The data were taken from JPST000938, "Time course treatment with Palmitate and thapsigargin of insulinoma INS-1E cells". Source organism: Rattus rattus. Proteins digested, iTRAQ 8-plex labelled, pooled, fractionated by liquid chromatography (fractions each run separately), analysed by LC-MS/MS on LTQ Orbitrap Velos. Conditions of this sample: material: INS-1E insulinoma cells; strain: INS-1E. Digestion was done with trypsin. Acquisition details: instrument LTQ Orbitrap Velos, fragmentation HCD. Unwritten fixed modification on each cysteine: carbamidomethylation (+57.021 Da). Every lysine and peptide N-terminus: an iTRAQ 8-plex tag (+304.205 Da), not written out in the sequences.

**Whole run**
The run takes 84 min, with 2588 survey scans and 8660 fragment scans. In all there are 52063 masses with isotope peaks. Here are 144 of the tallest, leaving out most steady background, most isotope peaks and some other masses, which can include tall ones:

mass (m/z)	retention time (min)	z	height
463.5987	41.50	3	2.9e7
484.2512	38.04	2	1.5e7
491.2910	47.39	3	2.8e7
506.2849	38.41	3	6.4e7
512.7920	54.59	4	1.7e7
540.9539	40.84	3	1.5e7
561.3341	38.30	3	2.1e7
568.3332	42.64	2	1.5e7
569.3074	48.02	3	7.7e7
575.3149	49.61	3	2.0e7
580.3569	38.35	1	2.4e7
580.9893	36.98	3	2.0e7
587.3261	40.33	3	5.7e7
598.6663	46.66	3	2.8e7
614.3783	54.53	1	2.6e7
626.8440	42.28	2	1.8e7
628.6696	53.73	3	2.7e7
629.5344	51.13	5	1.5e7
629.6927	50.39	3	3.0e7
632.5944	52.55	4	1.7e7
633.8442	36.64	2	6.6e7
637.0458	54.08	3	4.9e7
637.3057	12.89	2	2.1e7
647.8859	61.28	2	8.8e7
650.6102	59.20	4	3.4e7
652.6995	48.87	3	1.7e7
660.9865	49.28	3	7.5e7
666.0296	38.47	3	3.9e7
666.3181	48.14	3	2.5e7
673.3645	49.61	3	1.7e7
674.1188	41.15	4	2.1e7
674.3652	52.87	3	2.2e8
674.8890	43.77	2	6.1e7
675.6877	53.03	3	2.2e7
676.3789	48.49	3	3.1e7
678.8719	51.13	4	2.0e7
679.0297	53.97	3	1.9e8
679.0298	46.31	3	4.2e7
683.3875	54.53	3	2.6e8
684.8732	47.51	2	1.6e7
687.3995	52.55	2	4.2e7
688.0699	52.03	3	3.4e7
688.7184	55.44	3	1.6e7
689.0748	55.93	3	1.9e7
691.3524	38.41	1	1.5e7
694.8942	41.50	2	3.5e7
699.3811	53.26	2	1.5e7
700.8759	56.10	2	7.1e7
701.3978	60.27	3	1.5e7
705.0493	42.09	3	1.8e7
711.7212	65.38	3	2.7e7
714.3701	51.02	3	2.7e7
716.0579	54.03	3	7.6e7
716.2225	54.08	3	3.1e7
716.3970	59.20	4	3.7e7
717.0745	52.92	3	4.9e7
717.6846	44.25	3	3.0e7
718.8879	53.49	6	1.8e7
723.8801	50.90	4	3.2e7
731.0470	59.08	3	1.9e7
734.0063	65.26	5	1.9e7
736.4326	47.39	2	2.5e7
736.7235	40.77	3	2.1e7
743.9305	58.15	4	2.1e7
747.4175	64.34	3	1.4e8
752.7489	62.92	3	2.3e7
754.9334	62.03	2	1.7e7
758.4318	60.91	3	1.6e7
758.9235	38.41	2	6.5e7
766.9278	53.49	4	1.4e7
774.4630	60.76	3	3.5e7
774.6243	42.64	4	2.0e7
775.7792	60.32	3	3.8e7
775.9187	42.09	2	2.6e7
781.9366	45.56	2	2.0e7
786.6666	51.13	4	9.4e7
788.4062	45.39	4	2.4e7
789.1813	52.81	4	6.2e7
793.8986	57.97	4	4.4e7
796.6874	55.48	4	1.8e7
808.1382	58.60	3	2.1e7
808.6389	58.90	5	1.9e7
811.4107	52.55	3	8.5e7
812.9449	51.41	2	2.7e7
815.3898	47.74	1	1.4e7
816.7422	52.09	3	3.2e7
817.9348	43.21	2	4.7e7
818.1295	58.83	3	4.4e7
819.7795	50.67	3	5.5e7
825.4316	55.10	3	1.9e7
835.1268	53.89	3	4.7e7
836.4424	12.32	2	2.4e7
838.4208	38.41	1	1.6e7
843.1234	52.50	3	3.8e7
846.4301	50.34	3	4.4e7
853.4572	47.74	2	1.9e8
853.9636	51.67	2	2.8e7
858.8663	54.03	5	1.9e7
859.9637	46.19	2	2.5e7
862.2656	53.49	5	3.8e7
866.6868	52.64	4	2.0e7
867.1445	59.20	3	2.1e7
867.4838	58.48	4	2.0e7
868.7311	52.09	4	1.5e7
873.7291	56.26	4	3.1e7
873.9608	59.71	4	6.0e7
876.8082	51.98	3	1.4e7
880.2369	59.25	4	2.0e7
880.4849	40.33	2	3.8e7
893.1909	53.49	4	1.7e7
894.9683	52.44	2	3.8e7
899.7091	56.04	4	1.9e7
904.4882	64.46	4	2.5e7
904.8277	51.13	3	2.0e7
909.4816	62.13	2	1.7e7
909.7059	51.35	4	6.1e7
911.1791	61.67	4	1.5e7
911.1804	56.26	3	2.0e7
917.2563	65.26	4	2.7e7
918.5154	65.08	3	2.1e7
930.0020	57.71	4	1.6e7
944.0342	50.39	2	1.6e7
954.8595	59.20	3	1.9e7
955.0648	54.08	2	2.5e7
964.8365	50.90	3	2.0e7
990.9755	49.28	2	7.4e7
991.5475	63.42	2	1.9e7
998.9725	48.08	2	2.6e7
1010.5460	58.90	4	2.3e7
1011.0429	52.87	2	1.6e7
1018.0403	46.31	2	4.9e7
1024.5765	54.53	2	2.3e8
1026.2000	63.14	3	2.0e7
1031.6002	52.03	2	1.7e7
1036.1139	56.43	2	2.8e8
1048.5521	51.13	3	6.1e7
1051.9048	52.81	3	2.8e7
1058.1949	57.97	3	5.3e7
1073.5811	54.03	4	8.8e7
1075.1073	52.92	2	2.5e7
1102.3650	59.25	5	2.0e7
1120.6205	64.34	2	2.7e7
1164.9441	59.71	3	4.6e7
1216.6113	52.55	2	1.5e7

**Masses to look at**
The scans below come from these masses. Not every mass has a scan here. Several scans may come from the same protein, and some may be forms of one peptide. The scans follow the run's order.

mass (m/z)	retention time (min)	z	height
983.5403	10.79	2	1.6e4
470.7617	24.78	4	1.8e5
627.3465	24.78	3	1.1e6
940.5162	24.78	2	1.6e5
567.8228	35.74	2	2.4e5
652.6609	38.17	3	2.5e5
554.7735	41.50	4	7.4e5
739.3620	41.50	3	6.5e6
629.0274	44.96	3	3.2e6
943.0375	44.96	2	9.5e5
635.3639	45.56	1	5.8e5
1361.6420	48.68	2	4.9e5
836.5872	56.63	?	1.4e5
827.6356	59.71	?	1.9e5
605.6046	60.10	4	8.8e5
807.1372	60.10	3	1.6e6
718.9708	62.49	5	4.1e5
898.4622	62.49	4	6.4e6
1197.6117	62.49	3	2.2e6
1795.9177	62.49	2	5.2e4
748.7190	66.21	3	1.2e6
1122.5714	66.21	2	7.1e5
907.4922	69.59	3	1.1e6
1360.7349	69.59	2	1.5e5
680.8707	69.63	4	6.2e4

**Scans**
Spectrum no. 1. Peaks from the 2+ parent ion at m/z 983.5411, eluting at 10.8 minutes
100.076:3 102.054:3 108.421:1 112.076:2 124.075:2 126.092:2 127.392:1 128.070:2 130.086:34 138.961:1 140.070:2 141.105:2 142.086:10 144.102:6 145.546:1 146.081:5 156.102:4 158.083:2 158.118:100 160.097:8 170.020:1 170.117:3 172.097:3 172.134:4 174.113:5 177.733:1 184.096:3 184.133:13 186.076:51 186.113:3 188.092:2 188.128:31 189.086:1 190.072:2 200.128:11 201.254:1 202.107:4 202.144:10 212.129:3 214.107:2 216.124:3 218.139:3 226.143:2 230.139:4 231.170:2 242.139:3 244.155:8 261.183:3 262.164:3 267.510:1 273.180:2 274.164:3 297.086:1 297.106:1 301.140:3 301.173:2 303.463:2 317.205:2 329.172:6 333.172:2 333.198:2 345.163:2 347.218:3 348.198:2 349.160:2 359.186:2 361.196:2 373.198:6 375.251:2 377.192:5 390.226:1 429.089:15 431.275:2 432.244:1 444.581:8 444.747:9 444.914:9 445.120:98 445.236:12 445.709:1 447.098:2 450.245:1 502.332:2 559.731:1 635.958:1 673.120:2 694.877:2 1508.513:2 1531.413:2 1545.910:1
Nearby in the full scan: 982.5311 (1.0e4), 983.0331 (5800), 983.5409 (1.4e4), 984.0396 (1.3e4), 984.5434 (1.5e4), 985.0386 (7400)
Identified fragments: nothing assigned
Match: unassigned

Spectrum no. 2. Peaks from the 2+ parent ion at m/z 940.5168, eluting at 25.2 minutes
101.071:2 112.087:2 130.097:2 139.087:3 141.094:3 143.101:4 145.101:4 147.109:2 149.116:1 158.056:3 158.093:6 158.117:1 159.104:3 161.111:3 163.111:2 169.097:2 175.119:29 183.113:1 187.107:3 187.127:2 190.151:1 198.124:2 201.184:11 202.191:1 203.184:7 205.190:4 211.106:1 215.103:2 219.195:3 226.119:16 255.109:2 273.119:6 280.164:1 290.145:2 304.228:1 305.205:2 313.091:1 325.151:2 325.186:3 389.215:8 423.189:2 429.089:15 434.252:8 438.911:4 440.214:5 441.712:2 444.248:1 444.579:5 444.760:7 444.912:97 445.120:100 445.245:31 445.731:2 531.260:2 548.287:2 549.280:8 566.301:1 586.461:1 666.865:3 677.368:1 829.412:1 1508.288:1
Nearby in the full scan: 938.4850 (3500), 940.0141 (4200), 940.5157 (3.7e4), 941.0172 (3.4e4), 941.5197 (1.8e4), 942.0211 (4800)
Identified fragments: y1+ (175.12); y2+ (290.15); y3+ (389.22); b1+ (434.25); b2+ (549.28); y1-NH3+ (158.09); y2-NH3+ (273.12); y8-NH3++ (441.71); Imm-Q (101.07); Imm-R-NH3 (112.09)
Match: EDKAPQVDVDR
Assignment confidence: 99%

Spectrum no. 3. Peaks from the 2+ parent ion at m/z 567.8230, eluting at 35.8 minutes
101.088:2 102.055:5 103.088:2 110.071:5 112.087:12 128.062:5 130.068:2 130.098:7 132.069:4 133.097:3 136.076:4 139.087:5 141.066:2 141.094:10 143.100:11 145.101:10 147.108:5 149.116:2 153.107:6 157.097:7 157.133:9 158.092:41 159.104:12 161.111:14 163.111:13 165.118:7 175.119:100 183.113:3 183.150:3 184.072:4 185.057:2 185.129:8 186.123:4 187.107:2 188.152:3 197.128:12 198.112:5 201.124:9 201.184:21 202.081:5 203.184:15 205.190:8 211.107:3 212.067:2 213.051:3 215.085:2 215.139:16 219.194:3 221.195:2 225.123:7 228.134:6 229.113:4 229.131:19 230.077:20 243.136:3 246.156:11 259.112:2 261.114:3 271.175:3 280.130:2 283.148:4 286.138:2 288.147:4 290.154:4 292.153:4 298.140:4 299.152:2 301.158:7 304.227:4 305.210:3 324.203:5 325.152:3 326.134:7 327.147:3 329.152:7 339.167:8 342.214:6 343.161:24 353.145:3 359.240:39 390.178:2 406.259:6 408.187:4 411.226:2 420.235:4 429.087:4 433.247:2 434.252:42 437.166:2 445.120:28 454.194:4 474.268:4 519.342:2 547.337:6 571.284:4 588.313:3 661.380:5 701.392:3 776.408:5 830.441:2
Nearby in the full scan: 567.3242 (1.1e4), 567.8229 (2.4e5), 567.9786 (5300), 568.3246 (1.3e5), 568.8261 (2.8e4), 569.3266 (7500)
Identified fragments: y1+ (175.12); y2+ (246.16); y3+ (359.24); y4+ (474.27); y5+ (588.31); y6+ (701.39); b1+ (434.25); b2+ (547.34); b3+ (661.38); b4+ (776.41); y1-NH3+ (158.09); y2-NH3+ (229.13); y3-NH3+ (342.21); y5-NH3+ (571.28); a1+ (406.26); a2+ (519.34); internal LND (343.16); Imm-E (102.06); Imm-R-NH3 (112.09); whole tag (305.21)
Match: ELNDLAR
Assignment confidence: 99%

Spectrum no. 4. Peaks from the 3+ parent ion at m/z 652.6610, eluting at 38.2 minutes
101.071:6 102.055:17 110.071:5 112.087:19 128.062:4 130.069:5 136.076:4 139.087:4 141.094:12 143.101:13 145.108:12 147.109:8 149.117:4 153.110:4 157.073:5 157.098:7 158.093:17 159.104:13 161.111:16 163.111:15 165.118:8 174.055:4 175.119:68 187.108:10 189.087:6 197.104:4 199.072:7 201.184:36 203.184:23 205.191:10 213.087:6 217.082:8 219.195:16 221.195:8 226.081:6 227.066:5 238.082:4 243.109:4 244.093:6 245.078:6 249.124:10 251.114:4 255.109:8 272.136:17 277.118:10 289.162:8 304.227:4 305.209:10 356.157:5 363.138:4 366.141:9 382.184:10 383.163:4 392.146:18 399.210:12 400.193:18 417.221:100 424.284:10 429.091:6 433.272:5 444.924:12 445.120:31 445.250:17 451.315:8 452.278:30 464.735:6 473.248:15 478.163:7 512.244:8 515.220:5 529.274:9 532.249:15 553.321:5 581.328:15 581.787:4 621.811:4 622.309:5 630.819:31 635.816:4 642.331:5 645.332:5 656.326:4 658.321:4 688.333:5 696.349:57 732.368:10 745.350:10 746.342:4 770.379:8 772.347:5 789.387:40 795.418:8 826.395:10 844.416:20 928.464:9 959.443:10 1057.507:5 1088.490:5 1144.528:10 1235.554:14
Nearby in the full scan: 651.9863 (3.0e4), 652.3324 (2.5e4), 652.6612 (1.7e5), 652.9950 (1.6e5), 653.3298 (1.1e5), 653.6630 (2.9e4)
Identified fragments: y1+ (175.12); y2+ (289.16); y3+ (417.22); y4+ (532.25); y5+ (645.33); y6+ (732.37); y7+ (789.39); y8++ (473.25); y11++ (630.82); y12++ (688.33); b1+ (452.28); b2+ (581.33); b3+ (696.35); b4+ (795.42); b9++ (656.33); b11++ (770.38); y1-NH3+ (158.09); y2-NH3+ (272.14); y3-H2O+ (399.21); y3-NH3+ (400.19); y4-NH3+ (515.22); y8-NH3+ (928.46); y8-NH3++ (464.74); y9-NH3+ (1057.51); y10-NH3+ (1144.53); y11-H2O++ (621.81); y11-NH3++ (622.31); a1+ (424.28); internal VS (187.11); internal SE-CO (189.09); internal SE-H2O (199.07); internal SE (217.08); internal ED-H2O (227.07); internal QN (243.11); internal DQ (244.09); internal ED (245.08); Imm-Q (101.07); Imm-E (102.06); Imm-R-NH3 (112.09); whole tag (305.21)
Match: FEDVSERGSLDQNR
Assignment confidence: 99%

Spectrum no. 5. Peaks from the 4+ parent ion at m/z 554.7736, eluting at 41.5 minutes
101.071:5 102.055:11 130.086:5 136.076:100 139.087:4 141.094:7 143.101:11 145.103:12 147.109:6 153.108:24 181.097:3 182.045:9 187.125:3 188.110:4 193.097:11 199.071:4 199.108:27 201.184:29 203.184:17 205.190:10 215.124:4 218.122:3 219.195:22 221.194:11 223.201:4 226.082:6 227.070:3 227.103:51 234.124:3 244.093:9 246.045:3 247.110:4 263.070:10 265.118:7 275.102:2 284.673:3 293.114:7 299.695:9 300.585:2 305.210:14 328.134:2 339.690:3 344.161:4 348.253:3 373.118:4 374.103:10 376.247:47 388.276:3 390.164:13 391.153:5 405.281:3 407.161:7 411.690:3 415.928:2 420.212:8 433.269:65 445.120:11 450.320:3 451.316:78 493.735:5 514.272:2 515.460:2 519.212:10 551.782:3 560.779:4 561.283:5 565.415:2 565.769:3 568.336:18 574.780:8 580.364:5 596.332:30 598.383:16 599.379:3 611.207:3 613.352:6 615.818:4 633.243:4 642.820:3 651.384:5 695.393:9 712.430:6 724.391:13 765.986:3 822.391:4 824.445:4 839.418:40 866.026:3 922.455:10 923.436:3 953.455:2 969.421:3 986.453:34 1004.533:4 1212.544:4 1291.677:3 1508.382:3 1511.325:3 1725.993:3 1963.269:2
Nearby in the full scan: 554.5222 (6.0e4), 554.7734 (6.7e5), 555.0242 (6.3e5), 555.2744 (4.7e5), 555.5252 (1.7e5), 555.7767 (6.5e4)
Identified fragments: y1+ (451.32); y2+ (598.38); y2++ (299.70); y3+ (712.43); y5+ (1004.53); y7++ (615.82); b1+ (376.25); b2+ (433.27); b3+ (596.33); b4+ (724.39); b5+ (839.42); b6+ (986.45); b8+ (1212.54); y3-NH3+ (695.39); y4-NH3+ (824.45); b5-NH3+ (822.39); b6-CH4SO+ (922.46); b6-NH3+ (969.42); a1+ (348.25); a2+ (405.28); a3+ (568.34); internal PE-CO (199.11); internal PE (227.10); internal QD (244.09); internal DM(ox) (263.07); internal EY-CO (265.12); internal EY-H2O (275.10); internal EY (293.11); internal PEY (390.16); internal ENF (391.15); internal YQD (407.16); internal PEYE (519.21); internal PEYEN (633.24); Imm-Q (101.07); Imm-E (102.06); Imm-Y (136.08); whole tag (305.21); y2+ isotope (599.38)
Match: AGYQDM(ox)PEYENFK
Assignment confidence: 99%

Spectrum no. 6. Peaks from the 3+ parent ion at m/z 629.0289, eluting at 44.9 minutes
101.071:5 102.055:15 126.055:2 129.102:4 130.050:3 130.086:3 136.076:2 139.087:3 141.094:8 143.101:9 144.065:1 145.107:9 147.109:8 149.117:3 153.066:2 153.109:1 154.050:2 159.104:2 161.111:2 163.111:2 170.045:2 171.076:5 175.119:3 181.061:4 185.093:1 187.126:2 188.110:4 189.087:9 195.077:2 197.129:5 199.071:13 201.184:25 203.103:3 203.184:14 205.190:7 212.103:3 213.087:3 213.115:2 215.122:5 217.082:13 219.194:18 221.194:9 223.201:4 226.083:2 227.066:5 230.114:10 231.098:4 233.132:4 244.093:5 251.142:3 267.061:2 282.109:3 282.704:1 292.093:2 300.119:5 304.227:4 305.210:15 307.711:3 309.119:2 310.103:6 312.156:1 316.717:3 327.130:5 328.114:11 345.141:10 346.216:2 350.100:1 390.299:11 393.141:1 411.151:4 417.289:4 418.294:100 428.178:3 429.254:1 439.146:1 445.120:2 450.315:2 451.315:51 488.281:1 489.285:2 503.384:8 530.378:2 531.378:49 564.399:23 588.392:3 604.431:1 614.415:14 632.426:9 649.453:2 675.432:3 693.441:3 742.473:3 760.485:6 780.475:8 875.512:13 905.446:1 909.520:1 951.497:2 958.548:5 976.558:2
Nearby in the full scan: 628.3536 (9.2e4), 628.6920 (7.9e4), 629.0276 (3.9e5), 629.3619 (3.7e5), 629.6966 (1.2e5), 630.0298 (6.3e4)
Identified fragments: y1+ (451.32); y2+ (564.40); y2++ (282.70); y3+ (693.44); y4+ (780.48); y5+ (909.52); b1+ (418.29); b2+ (531.38); b3+ (632.43); b4+ (760.49); b5+ (875.51); b6+ (976.56); y3-H2O+ (675.43); b3-H2O+ (614.42); b4-H2O+ (742.47); b6-H2O+ (958.55); a1+ (390.30); a2+ (503.38); a3+ (604.43); internal DT-CO (189.09); internal DT-H2O (199.07); internal TE-CO (203.10); internal TQ-H2O (212.10); internal TE-H2O (213.09); internal DT (217.08); internal TQ (230.11); internal TE (231.10); internal QD (244.09); internal TQD-H2O (327.13); internal TQD (345.14); Imm-Q (101.07); Imm-E (102.06); whole tag (305.21)
Match: LITQDTESELK
Assignment confidence: 99%

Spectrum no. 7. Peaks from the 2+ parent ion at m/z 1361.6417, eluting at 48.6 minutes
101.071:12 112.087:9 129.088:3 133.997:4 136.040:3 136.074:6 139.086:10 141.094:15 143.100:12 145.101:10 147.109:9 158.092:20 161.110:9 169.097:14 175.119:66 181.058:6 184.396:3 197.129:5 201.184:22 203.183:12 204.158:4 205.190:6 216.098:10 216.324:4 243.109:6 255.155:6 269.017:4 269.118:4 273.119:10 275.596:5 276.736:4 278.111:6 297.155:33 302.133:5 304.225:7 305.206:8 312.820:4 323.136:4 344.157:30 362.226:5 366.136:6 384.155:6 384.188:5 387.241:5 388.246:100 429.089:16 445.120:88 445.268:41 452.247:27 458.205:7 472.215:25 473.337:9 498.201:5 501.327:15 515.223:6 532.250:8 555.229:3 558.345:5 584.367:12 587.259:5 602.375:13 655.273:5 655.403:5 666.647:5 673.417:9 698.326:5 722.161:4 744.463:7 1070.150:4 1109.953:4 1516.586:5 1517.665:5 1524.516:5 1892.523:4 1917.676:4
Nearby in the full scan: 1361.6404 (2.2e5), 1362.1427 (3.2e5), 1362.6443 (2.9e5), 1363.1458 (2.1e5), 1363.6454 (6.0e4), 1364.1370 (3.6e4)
Identified fragments: nothing assigned
Match: unassigned

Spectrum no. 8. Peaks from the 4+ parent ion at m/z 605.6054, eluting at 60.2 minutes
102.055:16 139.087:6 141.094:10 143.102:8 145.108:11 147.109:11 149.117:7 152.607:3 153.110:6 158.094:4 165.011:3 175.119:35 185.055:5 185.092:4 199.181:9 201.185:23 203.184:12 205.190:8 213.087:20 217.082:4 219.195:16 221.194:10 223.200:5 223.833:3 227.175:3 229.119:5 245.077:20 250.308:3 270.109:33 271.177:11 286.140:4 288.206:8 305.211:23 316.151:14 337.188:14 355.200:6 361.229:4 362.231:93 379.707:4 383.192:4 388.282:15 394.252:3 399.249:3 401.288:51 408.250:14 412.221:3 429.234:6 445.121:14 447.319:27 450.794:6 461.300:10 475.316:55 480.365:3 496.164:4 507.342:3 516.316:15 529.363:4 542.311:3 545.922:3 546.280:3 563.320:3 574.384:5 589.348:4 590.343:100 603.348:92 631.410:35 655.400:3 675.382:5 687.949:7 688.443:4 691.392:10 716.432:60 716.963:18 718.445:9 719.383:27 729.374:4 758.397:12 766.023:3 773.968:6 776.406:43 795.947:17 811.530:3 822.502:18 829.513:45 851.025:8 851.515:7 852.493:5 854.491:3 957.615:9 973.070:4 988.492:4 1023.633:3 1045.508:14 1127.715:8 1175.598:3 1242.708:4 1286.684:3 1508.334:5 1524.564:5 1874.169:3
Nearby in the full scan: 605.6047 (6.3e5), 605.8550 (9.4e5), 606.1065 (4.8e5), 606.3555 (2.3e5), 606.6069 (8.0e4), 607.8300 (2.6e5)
Identified fragments: y1+ (175.12); y2+ (288.21); y3+ (401.29); y4+ (516.32); y5+ (603.35); y6+ (716.43); y7+ (829.51); y8++ (631.41); y9++ (687.95); y11++ (773.97); y12++ (822.50); y13++ (851.03); y15++ (973.07); b1+ (362.23); b2+ (475.32); b3+ (590.34); b4+ (719.38); b5+ (776.41); b7+ (988.49); b8+ (1045.51); b10++ (795.95); b11++ (852.49); y1-NH3+ (158.09); y2-NH3+ (271.18); b5-H2O+ (758.40); a2+ (447.32); a4+ (691.39); internal PD-CO (185.09); internal LI-CO (199.18); internal PD (213.09); internal DE-CO (217.08); internal LI (227.18); internal ID (229.12); internal DE (245.08); internal GPD (270.11); internal DGL (286.14); internal ISD (316.15); internal PDGL (383.19); internal LISD (429.23); internal DGLK (718.45); Imm-E (102.06); whole tag (305.21); y9++ isotope (688.44); y13++ isotope (851.52)
Match: GIDEGPDGLKLISDIIR
Assignment confidence: 99%

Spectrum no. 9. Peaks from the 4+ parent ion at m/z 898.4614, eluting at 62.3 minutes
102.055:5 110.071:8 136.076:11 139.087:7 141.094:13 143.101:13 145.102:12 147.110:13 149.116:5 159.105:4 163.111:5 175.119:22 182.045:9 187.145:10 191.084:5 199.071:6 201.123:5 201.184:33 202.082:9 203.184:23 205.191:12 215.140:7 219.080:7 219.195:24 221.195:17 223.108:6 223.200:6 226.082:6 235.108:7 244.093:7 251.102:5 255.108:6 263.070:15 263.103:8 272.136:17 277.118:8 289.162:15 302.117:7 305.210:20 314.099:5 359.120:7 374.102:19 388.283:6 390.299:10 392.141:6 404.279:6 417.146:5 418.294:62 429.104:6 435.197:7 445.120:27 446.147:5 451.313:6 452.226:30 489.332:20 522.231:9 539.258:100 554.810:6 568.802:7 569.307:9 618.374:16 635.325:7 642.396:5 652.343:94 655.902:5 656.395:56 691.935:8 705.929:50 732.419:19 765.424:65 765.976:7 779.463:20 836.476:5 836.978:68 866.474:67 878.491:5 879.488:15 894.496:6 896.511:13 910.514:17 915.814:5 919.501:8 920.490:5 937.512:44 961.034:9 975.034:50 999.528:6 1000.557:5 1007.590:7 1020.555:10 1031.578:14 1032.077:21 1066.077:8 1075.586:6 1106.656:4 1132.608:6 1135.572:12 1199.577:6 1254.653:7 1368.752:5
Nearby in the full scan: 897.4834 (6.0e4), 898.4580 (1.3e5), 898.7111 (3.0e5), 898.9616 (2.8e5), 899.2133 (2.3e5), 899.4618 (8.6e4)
Identified fragments: y1+ (175.12); y2+ (289.16); y3+ (452.23); y4+ (539.26); y5+ (652.34); y6+ (765.42); y7+ (866.47); y8+ (937.51); y10+ (1199.58); b1+ (418.29); b2+ (489.33); b3+ (618.37); b4+ (732.42); b5+ (879.49); b6++ (656.40); b7++ (705.93); b8++ (779.46); b9++ (836.98); b10++ (910.51); b11++ (975.03); b12++ (1031.58); y2-NH3+ (272.14); y3-NH3+ (435.20); y4-NH3+ (522.23); y8-H2O+ (919.50); y8-NH3+ (920.49); y9-CH4SO+ (1020.56); y10-CH4SO+ (1135.57); b13-H2O++ (1066.08); a1+ (390.30); internal TL-CO (187.15); internal M(ox)A-CO (191.08); internal LS (201.12); internal SN (202.08); internal TL (215.14); internal M(ox)A (219.08); internal SY-CO (223.11); internal EN-H2O (226.08); internal FD-CO (235.11); internal EN (244.09); internal SY (251.10); internal DM(ox) (263.07); internal FD (263.10); internal FE (277.12); internal NED (359.12); internal DFE (392.14); internal SNED (446.15); Imm-E (102.06); Imm-Y (136.08); whole tag (305.21); b12++ isotope (1032.08)
Match: IAENFKVFDFELSNEDM(ox)ATLLSYNR
Assignment confidence: 99%

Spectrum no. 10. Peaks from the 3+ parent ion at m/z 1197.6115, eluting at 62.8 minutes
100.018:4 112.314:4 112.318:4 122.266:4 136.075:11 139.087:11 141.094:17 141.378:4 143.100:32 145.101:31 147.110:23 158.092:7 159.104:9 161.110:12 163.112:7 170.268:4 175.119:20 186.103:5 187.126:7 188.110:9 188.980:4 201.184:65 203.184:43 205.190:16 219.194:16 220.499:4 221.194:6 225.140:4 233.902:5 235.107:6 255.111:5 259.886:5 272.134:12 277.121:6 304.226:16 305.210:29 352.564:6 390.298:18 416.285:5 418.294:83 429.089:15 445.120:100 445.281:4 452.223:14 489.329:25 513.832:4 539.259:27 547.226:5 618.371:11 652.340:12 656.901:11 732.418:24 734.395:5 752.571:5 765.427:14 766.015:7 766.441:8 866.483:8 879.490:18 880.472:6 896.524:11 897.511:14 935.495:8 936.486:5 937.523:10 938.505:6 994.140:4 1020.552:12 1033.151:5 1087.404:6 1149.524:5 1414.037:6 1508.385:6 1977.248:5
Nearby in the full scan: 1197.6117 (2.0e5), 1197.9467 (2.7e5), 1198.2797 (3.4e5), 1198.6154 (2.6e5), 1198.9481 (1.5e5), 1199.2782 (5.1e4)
The same neutral mass as scan 9, in a different charge state. Shared peaks include scan 9's b5+, y1+, y3+, y4+, y5+, y6+, y7+ and y8+.
Identified fragments: y1+ (175.12); y3+ (452.22); y4+ (539.26); y5+ (652.34); y6+ (765.43); y7+ (866.48); y8+ (937.52); b1+ (418.29); b2+ (489.33); b3+ (618.37); b4+ (732.42); b5+ (879.49); y1-NH3+ (158.09); y2-NH3+ (272.13); y9-CH4SO+ (1020.55); a1+ (390.30); Imm-Y (136.08); whole tag (305.21); y6+ isotope (766.44)
Match: IAENFKVFDFELSNEDM(ox)ATLLSYNR
Assignment confidence: 99%

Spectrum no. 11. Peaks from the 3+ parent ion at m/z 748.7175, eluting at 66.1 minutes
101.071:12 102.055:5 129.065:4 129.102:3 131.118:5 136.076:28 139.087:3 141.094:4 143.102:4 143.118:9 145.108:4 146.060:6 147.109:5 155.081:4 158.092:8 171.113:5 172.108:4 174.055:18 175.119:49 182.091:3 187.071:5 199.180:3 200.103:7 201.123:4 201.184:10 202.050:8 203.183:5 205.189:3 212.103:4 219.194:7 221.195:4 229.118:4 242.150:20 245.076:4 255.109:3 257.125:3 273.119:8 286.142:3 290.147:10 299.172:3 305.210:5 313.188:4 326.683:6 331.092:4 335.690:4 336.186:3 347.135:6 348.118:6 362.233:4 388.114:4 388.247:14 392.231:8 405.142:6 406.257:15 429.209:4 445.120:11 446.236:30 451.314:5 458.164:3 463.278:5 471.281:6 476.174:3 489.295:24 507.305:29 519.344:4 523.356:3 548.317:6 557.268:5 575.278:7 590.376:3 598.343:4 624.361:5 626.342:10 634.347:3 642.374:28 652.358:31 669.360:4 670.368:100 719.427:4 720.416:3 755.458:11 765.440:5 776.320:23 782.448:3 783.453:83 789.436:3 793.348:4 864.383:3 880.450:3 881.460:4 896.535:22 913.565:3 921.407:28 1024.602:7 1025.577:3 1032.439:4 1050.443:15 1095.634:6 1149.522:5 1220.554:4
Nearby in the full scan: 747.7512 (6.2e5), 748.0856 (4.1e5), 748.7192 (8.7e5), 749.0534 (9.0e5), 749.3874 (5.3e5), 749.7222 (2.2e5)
Identified fragments: y1+ (175.12); y2+ (290.15); y4+ (446.24); y5+ (575.28); y6+ (793.35); y7+ (864.38); y8+ (921.41); y9+ (1050.44); y10+ (1149.52); y11+ (1220.55); b1+ (406.26); b2+ (507.31); b3+ (670.37); b4+ (783.45); b5+ (896.54); b6+ (1024.60); b7+ (1095.63); y1-NH3+ (158.09); y2-NH3+ (273.12); y4-NH3+ (429.21); y5-H2O+ (557.27); y6-NH3+ (776.32); y9-H2O+ (1032.44); b2-H2O+ (489.30); b3-H2O+ (652.36); b4-H2O+ (765.44); a3+ (642.37); a4+ (755.46); internal GA (129.07); internal AV-CO (143.12); internal AV (171.11); internal QA-CO (172.11); internal EG (187.07); internal QA (200.10); internal VE-CO (201.12); internal VE (229.12); internal LQ (242.15); internal VEG (286.14); internal QAV (299.17); internal LQA (313.19); internal GAW(diox) (347.14); internal W(diox)E (348.12); internal W(diox)EG (405.14); internal EGAW(diox) (476.17); Imm-Q (101.07); Imm-E (102.06); Imm-Y (136.08); whole tag (305.21)
Match: TTYILQAVEGAW(diox)EGVDR
Assignment confidence: 90%

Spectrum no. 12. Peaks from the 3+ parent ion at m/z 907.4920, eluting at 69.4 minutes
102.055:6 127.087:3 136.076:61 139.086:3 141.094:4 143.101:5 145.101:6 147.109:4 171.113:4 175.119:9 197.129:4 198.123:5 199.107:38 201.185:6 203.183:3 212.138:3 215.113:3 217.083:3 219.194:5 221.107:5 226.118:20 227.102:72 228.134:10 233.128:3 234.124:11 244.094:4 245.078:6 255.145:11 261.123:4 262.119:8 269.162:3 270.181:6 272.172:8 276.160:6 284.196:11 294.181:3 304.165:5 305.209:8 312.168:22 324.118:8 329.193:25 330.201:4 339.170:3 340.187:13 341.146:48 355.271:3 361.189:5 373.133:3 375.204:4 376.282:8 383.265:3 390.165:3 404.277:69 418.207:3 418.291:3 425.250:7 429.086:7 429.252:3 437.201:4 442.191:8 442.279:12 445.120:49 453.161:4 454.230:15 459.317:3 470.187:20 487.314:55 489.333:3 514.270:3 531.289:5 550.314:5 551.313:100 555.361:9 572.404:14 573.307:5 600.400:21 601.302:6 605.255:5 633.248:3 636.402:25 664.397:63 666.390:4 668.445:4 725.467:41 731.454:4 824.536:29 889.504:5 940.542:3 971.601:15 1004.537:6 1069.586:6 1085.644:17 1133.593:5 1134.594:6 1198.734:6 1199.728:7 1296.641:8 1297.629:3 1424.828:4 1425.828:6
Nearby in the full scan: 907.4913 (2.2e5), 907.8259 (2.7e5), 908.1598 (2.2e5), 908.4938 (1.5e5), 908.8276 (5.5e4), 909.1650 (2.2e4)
Identified fragments: y1+ (175.12); y2+ (272.17); y3+ (329.19); y4+ (442.28); y5+ (555.36); y6+ (668.45); y7+ (725.47); y8+ (824.54); y9+ (971.60); y10+ (1085.64); y11+ (1198.73); y13+ (1424.83); b1+ (404.28); b2+ (551.31); b3+ (664.40); b5+ (889.50); b6+ (1004.54); b7+ (1133.59); b8+ (1296.64); y2-NH3+ (255.15); y3-NH3+ (312.17); y4-NH3+ (425.25); b2-CH4SO+ (487.31); b3-CH4SO+ (600.40); b6-CH4SO+ (940.54); b7-CH4SO+ (1069.59); a1+ (376.28); a3+ (636.40); internal GL (171.11); internal PQ-CO (198.12); internal PE-CO (199.11); internal DE-CO (217.08); internal PQ (226.12); internal PE (227.10); internal IN (228.13); internal M(ox)I-CO (233.13); internal NF-CO (234.12); internal QD (244.09); internal DE (245.08); internal M(ox)I (261.12); internal NF (262.12); internal VGL (270.18); internal GLL (284.20); internal FVG (304.17); internal PEI (340.19); internal PQD (341.15); internal NFV (361.19); internal QDE (373.13); internal INF (375.20); internal VGLL (383.27); internal EYP (390.17); internal NFVG (418.21); internal IPQD (454.23); internal PQDE (470.19); internal PEINF (601.30); internal PQDEY (633.25); Imm-E (102.06); Imm-Y (136.08); whole tag (305.21); y3+ isotope (330.20); b7+ isotope (1134.59); y11+ isotope (1199.73); b8+ isotope (1297.63); y13+ isotope (1425.83)
Match: VM(ox)IPQDEYPEINFVGLLIGPR
Assignment confidence: 99%

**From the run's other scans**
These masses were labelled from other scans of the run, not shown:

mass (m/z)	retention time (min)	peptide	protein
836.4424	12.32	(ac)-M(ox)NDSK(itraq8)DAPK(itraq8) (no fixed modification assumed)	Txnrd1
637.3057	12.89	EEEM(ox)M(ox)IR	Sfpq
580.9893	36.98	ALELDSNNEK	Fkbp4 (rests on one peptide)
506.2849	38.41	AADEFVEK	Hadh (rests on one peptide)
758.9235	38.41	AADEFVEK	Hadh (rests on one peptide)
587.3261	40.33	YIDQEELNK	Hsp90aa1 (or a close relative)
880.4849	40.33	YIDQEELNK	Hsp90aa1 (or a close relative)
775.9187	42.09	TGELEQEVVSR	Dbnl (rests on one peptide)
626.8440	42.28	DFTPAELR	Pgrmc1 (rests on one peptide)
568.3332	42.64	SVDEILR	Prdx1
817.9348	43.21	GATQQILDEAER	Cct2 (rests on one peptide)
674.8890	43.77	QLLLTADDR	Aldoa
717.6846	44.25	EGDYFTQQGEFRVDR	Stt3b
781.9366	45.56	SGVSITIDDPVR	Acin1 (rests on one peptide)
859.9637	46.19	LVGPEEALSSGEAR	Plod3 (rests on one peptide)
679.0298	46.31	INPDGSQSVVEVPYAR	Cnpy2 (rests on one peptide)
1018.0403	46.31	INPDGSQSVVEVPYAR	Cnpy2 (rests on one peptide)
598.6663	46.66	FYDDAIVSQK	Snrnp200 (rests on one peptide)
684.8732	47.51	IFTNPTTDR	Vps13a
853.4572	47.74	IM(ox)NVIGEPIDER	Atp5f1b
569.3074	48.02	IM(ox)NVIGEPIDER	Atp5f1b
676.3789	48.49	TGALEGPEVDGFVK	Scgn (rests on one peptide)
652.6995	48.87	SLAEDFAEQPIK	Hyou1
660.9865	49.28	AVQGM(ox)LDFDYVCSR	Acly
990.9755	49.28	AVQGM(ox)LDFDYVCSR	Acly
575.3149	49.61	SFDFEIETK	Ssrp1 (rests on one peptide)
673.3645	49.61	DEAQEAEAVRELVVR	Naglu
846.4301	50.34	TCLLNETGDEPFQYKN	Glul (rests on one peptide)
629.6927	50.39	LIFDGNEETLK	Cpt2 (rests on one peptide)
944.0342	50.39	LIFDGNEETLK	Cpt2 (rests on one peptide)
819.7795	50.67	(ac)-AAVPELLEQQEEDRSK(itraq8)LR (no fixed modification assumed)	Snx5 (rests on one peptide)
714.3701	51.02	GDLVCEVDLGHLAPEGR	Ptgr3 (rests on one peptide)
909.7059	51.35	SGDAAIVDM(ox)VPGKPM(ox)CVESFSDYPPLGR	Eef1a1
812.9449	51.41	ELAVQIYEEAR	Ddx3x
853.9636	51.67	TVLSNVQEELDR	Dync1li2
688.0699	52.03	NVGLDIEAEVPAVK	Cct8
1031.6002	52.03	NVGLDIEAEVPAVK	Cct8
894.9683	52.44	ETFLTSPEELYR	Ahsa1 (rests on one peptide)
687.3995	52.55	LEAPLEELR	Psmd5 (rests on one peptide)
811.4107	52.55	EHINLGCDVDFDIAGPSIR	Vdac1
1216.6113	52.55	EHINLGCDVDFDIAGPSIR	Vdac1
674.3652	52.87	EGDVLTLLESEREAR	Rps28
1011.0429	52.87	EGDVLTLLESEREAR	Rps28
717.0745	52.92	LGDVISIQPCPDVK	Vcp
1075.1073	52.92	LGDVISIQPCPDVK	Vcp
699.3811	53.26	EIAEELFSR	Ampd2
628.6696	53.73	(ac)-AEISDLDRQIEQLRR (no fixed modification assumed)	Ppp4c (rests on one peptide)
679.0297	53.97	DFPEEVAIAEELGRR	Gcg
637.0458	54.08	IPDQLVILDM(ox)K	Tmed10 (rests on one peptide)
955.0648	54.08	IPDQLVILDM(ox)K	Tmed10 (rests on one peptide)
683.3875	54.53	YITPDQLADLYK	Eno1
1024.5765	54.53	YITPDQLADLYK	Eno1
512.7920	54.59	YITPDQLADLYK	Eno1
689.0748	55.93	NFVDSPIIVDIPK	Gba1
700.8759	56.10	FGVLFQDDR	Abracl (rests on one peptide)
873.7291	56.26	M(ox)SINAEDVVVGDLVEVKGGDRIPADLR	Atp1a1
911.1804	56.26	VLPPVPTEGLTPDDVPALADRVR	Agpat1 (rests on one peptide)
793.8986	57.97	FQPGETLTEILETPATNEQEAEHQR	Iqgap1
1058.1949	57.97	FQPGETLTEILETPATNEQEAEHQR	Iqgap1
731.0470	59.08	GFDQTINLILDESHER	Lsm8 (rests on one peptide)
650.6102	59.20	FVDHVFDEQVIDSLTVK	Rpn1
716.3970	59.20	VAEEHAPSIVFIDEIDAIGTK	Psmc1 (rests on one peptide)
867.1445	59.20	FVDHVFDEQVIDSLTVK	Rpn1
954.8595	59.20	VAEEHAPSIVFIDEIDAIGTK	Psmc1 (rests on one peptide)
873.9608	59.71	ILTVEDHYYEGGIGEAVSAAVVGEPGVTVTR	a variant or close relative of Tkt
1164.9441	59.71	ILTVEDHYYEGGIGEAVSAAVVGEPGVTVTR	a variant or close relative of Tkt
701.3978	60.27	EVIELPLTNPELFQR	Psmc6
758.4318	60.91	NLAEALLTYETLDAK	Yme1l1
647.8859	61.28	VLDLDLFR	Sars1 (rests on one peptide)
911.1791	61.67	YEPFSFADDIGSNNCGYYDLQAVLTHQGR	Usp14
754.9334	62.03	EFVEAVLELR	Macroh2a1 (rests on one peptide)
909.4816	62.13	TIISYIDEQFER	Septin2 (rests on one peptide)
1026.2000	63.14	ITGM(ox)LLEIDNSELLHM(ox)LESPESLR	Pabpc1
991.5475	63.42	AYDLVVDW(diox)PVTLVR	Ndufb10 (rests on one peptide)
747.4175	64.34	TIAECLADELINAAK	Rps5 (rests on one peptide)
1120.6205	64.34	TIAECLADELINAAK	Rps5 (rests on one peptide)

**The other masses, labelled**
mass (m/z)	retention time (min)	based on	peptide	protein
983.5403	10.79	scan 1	no label	-
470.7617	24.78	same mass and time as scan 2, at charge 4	EDKAPQVDVDR	Gars1
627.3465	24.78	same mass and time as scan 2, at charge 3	EDKAPQVDVDR	Gars1
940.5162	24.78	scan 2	EDKAPQVDVDR	Gars1
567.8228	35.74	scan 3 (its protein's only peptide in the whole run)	ELNDLAR	Ube2d2 (rests on one peptide)
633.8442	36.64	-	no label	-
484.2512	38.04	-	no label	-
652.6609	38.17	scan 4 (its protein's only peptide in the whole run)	FEDVSERGSLDQNR	Gss (rests on one peptide)
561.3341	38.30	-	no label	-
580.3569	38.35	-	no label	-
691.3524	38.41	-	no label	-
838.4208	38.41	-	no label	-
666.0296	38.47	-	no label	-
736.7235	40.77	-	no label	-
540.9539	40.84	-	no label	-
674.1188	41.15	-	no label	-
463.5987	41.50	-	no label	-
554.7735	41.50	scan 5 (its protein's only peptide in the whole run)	AGYQDM(ox)PEYENFK	Sec23b (rests on one peptide)
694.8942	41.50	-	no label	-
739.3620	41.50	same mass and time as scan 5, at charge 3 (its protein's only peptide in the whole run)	AGYQDM(ox)PEYENFK	Sec23b (rests on one peptide)
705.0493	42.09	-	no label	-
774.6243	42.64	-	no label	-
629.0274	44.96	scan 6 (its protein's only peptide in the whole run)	LITQDTESELK	Stat5a (or a close relative) (rests on one peptide)
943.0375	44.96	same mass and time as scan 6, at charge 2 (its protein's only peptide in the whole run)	LITQDTESELK	Stat5a (or a close relative) (rests on one peptide)
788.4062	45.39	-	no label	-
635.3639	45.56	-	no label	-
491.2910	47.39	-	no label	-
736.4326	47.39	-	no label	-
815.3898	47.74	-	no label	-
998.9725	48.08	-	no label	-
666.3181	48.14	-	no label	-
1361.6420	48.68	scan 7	no label	-
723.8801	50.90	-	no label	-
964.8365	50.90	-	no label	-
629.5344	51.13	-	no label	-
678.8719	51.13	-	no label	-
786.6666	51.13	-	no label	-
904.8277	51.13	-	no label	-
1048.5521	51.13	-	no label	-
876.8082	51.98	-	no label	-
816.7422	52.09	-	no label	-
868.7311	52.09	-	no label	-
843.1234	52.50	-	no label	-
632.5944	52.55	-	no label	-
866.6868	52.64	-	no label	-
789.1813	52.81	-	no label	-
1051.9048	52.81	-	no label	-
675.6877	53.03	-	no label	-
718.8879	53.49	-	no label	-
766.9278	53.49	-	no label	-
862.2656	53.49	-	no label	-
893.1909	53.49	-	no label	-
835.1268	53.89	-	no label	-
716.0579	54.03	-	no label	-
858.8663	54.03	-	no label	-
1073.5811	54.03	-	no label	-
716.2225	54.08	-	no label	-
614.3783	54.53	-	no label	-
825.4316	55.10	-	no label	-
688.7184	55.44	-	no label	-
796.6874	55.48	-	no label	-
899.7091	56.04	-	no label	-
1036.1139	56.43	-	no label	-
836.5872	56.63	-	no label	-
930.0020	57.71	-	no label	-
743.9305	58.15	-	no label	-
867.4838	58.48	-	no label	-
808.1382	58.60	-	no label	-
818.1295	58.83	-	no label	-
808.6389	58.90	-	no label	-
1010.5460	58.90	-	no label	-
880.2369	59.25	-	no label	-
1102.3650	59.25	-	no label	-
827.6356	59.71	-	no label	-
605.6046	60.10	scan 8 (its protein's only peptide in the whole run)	GIDEGPDGLKLISDIIR	Gpd1l (rests on one peptide)
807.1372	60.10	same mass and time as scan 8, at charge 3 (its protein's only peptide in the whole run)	GIDEGPDGLKLISDIIR	Gpd1l (rests on one peptide)
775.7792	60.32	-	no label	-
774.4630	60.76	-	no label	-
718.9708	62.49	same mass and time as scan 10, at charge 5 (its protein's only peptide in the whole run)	IAENFKVFDFELSNEDM(ox)ATLLSYNR	Akr1b1 (rests on one peptide)
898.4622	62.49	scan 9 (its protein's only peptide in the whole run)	IAENFKVFDFELSNEDM(ox)ATLLSYNR	Akr1b1 (rests on one peptide)
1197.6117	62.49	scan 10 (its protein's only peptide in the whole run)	IAENFKVFDFELSNEDM(ox)ATLLSYNR	Akr1b1 (rests on one peptide)
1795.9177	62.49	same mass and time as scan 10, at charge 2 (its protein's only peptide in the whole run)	IAENFKVFDFELSNEDM(ox)ATLLSYNR	Akr1b1 (rests on one peptide)
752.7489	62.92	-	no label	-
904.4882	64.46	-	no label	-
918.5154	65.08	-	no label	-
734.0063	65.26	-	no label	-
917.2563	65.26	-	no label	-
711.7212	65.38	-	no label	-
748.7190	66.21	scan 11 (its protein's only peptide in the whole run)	TTYILQAVEGAW(diox)EGVDR	Ascc2 (rests on one peptide)
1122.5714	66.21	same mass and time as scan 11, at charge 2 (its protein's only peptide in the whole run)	TTYILQAVEGAW(diox)EGVDR	Ascc2 (rests on one peptide)
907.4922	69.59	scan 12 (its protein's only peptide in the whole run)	VM(ox)IPQDEYPEINFVGLLIGPR	Sf1 (rests on one peptide)
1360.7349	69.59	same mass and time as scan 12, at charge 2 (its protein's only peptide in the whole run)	VM(ox)IPQDEYPEINFVGLLIGPR	Sf1 (rests on one peptide)
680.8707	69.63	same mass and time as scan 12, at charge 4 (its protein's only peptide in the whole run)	VM(ox)IPQDEYPEINFVGLLIGPR	Sf1 (rests on one peptide)